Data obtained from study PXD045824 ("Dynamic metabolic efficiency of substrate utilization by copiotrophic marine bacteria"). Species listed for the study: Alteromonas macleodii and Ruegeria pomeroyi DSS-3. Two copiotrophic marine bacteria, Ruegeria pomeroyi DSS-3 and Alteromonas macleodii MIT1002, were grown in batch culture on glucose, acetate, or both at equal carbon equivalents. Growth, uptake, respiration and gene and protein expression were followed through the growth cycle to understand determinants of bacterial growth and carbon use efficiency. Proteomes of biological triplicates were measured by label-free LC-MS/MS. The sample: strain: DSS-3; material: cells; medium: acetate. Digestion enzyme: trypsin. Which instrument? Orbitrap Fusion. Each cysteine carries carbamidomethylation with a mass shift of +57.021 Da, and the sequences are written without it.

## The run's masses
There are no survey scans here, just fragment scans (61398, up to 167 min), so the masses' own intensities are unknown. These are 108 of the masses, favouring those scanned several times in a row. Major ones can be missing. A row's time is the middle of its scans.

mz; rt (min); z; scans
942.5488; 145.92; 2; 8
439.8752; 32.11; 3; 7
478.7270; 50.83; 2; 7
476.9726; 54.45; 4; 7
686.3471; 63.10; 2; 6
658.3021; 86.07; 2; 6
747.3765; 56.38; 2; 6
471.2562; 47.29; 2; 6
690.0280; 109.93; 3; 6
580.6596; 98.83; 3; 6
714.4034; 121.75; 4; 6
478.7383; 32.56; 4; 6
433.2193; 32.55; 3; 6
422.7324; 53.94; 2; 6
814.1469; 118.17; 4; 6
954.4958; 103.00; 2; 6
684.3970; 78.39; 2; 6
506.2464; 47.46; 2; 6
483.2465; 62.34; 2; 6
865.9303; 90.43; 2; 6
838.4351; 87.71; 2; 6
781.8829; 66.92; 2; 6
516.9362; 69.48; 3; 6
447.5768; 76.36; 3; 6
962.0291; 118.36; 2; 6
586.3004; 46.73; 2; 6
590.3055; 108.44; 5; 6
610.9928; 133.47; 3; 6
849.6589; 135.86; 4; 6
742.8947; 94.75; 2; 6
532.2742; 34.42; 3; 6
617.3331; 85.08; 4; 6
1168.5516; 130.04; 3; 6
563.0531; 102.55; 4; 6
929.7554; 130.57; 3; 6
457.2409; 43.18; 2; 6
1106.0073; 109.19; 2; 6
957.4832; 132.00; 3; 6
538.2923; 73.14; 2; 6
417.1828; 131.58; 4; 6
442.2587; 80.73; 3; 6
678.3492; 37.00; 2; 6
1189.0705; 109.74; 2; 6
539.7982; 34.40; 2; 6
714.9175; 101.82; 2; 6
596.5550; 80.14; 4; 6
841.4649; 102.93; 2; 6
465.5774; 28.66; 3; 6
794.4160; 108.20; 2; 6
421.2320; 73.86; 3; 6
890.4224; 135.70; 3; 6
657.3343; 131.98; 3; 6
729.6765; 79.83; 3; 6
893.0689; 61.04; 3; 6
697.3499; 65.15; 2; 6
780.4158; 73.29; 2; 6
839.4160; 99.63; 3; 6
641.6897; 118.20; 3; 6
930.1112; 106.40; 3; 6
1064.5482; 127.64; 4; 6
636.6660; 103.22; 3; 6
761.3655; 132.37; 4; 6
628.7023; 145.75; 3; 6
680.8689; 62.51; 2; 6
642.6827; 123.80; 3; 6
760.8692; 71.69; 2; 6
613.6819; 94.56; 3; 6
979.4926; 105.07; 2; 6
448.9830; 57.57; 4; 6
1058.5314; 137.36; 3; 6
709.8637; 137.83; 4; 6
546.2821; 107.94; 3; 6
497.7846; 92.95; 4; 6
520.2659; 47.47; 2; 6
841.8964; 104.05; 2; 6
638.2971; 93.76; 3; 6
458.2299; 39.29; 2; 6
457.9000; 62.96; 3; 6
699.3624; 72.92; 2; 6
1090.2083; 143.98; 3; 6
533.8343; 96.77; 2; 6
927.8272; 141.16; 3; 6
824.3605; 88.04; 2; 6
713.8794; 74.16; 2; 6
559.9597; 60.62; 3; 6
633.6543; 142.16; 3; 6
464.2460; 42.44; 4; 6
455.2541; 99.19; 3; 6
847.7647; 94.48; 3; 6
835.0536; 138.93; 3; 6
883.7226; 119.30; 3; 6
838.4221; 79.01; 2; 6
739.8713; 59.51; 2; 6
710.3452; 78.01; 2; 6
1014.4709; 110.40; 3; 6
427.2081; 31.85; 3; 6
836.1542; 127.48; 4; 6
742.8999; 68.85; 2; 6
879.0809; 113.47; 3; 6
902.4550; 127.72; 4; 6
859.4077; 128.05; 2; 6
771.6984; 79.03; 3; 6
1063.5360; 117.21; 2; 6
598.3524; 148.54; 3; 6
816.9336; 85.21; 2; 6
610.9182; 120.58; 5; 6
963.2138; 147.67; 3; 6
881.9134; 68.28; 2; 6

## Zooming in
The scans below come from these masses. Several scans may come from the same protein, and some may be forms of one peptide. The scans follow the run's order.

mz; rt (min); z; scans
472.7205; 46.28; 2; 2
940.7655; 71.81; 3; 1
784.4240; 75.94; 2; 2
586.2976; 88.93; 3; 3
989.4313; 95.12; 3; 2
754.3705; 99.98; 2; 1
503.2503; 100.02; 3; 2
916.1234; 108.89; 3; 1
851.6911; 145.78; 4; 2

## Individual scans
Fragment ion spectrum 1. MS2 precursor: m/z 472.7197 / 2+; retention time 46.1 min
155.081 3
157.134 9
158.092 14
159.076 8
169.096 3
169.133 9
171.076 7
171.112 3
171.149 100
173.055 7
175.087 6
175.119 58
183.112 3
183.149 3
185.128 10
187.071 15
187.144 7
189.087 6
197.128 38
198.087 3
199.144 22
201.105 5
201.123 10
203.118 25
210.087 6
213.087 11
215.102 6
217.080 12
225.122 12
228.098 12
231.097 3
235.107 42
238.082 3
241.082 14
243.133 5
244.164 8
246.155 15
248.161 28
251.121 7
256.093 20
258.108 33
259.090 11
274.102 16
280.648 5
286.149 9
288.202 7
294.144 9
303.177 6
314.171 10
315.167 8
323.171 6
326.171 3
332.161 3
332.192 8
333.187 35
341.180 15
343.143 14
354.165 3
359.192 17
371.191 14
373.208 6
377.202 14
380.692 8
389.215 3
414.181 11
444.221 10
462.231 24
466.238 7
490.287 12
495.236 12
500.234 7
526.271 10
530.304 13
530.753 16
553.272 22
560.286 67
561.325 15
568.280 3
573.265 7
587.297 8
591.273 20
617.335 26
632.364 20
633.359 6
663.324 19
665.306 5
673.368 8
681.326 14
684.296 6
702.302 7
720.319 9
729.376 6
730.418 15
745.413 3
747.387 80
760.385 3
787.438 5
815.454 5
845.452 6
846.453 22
Fragment annotation:
158.09 y1-NH3
175.12 y1
197.13 a2
225.12 b2
326.17 a3
333.19 y3
354.17 b3
444.22 y4-H2O
462.23 y4
573.27 y5-H2O
591.27 y5
702.30 y6-H2O
720.32 y6
ID: [-17.0265]-QIEEEGTR
Match confidence: 0.99
Other possibilities: -
Source protein: Ribonuclease E (rne, Q5LS75)
Likely interfering peptide: VVDAALETK, 2+, precursor 473.27. Ions: b2 199.14, y2 248.16, b3 314.17, y3 377.20, y4 490.29, y5 561.33, y6 632.36, y7 747.39, y8 846.45

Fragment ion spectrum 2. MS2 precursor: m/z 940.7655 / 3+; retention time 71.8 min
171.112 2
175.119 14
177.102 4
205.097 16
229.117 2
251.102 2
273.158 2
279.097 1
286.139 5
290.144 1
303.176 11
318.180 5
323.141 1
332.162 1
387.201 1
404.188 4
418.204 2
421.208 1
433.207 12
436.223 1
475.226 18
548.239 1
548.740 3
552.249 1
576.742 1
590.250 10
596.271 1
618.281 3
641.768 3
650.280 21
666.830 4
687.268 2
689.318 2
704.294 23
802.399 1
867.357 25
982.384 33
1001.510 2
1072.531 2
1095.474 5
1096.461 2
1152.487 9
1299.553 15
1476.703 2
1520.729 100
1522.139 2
Fragment annotation: no assignments
ID: unassigned

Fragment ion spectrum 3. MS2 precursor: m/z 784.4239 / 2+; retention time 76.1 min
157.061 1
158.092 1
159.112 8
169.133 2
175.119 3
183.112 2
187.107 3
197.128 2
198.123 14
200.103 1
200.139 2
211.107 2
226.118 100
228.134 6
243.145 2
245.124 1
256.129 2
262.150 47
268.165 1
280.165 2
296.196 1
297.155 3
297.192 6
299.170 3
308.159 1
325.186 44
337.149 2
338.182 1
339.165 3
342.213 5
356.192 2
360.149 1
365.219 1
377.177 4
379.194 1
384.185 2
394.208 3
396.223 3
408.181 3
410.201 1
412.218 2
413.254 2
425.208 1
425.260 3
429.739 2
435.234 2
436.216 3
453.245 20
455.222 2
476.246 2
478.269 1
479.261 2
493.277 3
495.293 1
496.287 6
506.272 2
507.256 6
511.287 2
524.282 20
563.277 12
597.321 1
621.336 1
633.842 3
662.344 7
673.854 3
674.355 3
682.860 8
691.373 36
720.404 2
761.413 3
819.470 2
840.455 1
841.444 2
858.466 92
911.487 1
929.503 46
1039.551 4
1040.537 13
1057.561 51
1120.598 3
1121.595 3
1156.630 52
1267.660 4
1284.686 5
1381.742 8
Fragment annotation:
158.09 y1-NH3
159.11 a2
169.13 int VP-CO
175.12 y1
187.11 b2
197.13 int VP
198.12 int PQ-CO
200.10 int QA
200.14 int QV-CO
226.12 int PQ
228.13 int QV
245.12 y2-NH3
262.15 y2
268.17 int APV
296.20 int PVV
297.16 int QAP
299.17 int VQA
325.19 int VPQ
356.19 int QVQ
360.15 y3-NH3
377.18 y3
394.21 b4-H2O
396.22 int VQAP
412.22 b4
429.74 y8(2+)
453.25 int PQVQ
476.25 y4
493.28 b5-H2O
511.29 b5
524.28 int PQVQA
563.28 y5
597.32 int PVVSVD
621.34 b6-H2O
633.84 y12-H2O(2+)
662.34 y6
682.86 y13-NH3(2+)
691.37 y13(2+)
761.41 y7
840.46 y8-H2O
841.44 y8-NH3
858.47 y8
911.49 y9-H2O
929.50 y9
1039.55 y10-H2O
1040.54 y10-NH3
1057.56 y10
1156.63 y11
1267.66 y12-NH3
1284.69 y12
1381.74 y13
ID: SVPQVQAPVVSVDSR
Match confidence: 0.99
Other possibilities: -
Source protein: Ribonuclease E (rne, Q5LS75)

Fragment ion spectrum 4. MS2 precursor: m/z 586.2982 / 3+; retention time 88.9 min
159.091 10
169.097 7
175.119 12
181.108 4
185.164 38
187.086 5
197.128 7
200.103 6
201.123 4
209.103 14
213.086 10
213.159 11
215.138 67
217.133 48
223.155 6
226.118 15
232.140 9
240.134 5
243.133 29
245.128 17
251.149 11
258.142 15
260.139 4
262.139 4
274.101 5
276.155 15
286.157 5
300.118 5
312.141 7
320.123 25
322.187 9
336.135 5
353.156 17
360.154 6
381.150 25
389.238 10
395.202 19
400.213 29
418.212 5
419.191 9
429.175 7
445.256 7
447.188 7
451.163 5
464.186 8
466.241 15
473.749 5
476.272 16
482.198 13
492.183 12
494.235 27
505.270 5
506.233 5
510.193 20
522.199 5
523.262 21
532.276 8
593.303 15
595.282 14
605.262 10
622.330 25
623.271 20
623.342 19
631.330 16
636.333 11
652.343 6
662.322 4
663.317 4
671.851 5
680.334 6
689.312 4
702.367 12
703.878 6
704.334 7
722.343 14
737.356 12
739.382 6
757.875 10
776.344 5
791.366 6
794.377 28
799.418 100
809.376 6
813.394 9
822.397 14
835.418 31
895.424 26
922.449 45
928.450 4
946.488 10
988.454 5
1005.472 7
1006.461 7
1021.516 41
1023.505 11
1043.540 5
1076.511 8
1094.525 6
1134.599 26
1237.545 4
Fragment annotation:
215.14 a2
243.13 b2
258.14 y2-H2O
276.16 y2
300.12 int SPD
312.14 b6(2+)
322.19 int AHL
360.15 int PDF
381.15 int GDAH
389.24 y3
418.21 b8(2+)
447.19 int SPDF
476.27 y4
595.28 a6
605.26 b6-H2O
623.27 b6
623.34 y5
636.33 y11(2+)
671.85 y12(2+)
689.31 int PDFSLE
757.88 y14(2+)
813.39 y15-H2O(2+)
822.40 y15(2+)
922.45 b9
1021.52 y9
1134.60 y10
ID: IEGDAHLVSPDFSLEK
Match confidence: 0.99
Other possibilities: -
Source protein: Ribonuclease E (rne, Q5LS75)
Likely interfering peptide: GAPFPAWAQAR, 2+, precursor 586.30. Ions: y1 175.12, b3 226.12, y5 631.33, y6 702.37, y7 799.42, y8 946.49, y9 1043.54

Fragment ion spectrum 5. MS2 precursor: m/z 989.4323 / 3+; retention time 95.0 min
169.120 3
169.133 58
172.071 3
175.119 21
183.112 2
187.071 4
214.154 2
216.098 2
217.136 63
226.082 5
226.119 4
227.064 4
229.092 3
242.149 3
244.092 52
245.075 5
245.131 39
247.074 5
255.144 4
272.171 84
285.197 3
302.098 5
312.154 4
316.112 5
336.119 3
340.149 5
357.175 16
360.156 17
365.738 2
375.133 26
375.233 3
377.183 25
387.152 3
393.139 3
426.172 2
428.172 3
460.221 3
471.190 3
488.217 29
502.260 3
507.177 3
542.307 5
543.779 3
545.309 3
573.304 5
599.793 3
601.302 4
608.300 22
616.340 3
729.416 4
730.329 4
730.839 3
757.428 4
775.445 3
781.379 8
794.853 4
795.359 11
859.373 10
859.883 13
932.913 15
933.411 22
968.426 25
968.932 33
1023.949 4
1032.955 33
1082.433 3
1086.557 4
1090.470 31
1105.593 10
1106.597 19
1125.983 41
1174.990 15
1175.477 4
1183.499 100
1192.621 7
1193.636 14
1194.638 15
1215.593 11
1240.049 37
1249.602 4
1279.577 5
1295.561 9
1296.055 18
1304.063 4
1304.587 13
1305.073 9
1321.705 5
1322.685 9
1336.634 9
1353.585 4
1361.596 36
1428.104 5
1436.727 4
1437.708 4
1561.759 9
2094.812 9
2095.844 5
Fragment annotation:
175.12 y1
187.07 int DA
214.15 int QI-CO
216.10 int DQ-CO
217.14 a2
227.06 int DE-H2O
242.15 int QI
244.09 int DQ
245.08 int DE
245.13 b2
247.07 int MD
255.14 y2-NH3
272.17 y2
302.10 int DAD
316.11 int ADE
357.18 int DQI
360.16 b3
375.13 int MDQ
387.15 int ADEA
460.22 a4
471.19 b4-NH3
488.22 b4
502.26 y4
543.78 y9(2+)
573.30 a5
599.79 y10-NH3(2+)
601.30 b5
608.30 y10(2+)
730.33 y12(2+)
757.43 y6
794.85 y13(2+)
859.37 y14(2+)
932.91 y15(2+)
933.41 y15(2+)+i
968.43 y16(2+)
968.93 y16(2+)+i
1023.95 y17-H2O(2+)
1032.96 y17(2+)
1086.56 y9
1090.47 y18(2+)
1125.98 y19(2+)
1174.99 y20-NH3(2+)
1183.50 y20(2+)
1215.59 y10
1240.05 y21(2+)
1295.56 y22-NH3(2+)
1296.06 y22-NH3(2+)+i
1304.06 y22(2+)
1361.60 y23(2+)
ID: LMDQIDADEAFEEEDEAEEVRTEPR
Match confidence: 0.99
Other possibilities: -
Source protein: Ribonuclease E (rne, Q5LS75)

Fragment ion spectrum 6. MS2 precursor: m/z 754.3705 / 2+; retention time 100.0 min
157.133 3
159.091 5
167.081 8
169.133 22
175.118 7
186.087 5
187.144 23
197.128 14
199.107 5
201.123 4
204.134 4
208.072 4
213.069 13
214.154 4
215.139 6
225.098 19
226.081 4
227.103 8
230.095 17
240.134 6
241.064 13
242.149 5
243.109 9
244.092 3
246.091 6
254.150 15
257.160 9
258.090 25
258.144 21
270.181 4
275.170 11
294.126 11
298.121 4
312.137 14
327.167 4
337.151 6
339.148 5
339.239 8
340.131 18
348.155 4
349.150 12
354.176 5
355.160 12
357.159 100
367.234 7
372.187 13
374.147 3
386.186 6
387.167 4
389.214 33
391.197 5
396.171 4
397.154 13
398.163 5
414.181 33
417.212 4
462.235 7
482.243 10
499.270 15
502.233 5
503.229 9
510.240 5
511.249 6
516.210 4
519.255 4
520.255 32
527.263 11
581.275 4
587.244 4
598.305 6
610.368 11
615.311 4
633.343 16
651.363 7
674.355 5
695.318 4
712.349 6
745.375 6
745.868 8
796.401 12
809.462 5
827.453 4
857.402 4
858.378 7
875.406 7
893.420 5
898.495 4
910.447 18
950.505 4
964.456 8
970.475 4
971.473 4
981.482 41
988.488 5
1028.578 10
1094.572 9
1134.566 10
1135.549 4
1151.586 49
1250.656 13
Fragment annotation:
169.13 int PV-CO
186.09 int AN
197.13 int PV
230.10 a2
242.15 int GIA
243.11 int NQ
246.09 int MN
254.15 int PVG
257.16 y2-H2O
258.09 b2
258.14 y2-NH3
270.18 int VGI
275.17 y2
339.15 b3-H2O
349.15 int ANY
357.16 b3
367.23 int PVGI
372.19 y3-NH3
374.15 int MNQ
386.19 a4
389.21 y3
391.20 int NYL
396.17 b4-H2O
414.18 b4
462.24 int IANY
499.27 a5
503.23 y4-NH3
520.26 y4
527.26 b5
598.31 b6
633.34 y5
674.36 y12(2+)
695.32 b7-NH3
712.35 b7
745.38 precursor-H2O(2+)
745.87 precursor-NH3(2+)
796.40 y6
857.40 b8-H2O
858.38 b8-NH3
875.41 b8
893.42 y7-NH3
910.45 y7
964.46 y8-NH3
970.48 b9-H2O
971.47 b9-NH3
981.48 y8
988.49 b9
1094.57 y9
1134.57 y10-NH3
1151.59 y10
1250.66 y11
ID: CPVGIANYLMNQK
Match confidence: 0.99
Other possibilities: -
Source protein: Ribonuclease E (rne, Q5LS75)

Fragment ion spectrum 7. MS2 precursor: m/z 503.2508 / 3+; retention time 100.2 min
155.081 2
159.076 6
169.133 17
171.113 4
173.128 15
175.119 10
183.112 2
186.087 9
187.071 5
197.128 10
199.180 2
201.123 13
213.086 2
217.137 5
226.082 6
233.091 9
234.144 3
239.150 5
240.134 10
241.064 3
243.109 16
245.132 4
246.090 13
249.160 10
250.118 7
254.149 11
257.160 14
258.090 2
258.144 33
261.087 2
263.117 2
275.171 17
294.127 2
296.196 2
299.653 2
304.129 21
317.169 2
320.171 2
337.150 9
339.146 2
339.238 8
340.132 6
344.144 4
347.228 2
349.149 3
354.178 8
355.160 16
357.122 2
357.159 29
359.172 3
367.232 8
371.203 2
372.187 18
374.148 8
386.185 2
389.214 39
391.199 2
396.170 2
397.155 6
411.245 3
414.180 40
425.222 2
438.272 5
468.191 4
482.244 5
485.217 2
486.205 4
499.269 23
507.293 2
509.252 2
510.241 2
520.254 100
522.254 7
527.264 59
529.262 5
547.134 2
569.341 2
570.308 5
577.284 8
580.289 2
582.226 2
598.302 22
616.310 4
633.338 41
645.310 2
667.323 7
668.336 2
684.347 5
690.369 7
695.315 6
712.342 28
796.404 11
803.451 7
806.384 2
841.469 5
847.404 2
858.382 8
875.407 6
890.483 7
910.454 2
The same neutral mass as scan 6, at another charge and at about the same time. Shared peaks include that scan's b6, b7, b8, y2, y3, y4, y5 and y6.
Fragment annotation:
169.13 int PV-CO
171.11 int GI
186.09 int AN
197.13 int PV
217.14 int LM-CO
243.11 int NQ
245.13 int LM
246.09 int MN
254.15 int PVG
257.16 y2-H2O
258.09 b2
258.14 y2-NH3
275.17 y2
317.17 y5(2+)
339.15 b3-H2O
349.15 int ANY
357.16 b3
359.17 int LMN
367.23 int PVGI
371.20 y3-H2O
372.19 y3-NH3
374.15 int MNQ
386.19 a4
389.21 y3
391.20 int NYL
396.17 b4-H2O
414.18 b4
438.27 int PVGIA
499.27 a5
509.25 b5-H2O
520.25 y4
527.26 b5
570.31 a6
580.29 b6-H2O
598.30 b6
616.31 y5-NH3
633.34 y5
684.35 a7
695.32 b7-NH3
712.34 b7
796.40 y6
858.38 b8-NH3
875.41 b8
ID: CPVGIANYLMNQK
Match confidence: 0.99
Other possibilities: -
Source protein: Ribonuclease E (rne, Q5LS75)

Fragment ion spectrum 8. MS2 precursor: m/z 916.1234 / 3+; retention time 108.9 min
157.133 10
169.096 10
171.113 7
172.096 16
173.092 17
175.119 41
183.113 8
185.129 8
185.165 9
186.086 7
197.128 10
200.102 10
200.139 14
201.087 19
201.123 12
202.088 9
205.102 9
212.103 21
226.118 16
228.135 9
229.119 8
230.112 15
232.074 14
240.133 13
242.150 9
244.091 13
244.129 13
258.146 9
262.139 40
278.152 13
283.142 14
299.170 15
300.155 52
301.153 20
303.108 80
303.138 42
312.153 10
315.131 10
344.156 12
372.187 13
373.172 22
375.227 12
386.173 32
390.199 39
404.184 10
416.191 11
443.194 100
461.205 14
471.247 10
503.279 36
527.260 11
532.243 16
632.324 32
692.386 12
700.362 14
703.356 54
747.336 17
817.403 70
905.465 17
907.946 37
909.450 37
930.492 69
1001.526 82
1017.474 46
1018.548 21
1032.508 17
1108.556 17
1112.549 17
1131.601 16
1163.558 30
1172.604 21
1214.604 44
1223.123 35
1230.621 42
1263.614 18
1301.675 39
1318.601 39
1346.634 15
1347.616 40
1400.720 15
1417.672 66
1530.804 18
Fragment annotation: no assignments
ID: unassigned

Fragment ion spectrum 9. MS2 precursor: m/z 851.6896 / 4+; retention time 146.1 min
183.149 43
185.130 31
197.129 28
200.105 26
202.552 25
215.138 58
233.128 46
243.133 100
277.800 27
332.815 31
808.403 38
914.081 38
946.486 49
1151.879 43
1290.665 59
Fragment annotation: no assignments
ID: no peptide assigned

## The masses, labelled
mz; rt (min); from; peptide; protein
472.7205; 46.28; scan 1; [-17.0265]-QIEEEGTR; rne
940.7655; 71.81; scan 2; unknown; -
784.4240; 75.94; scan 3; SVPQVQAPVVSVDSR; rne
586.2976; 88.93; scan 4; IEGDAHLVSPDFSLEK; rne
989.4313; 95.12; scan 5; LMDQIDADEAFEEEDEAEEVRTEPR; rne
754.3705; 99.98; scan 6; CPVGIANYLMNQK; rne
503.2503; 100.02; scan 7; CPVGIANYLMNQK; rne
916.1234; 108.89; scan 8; unknown; -
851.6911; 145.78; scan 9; unknown; -

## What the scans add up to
- Scans 1, 3, 4, 5, 6 and 7: 5 peptides of Ribonuclease E (rne, Q5LS75). These scans cover residues 619-626, 636-648, 665-680 and 687-726 of its 993 residues.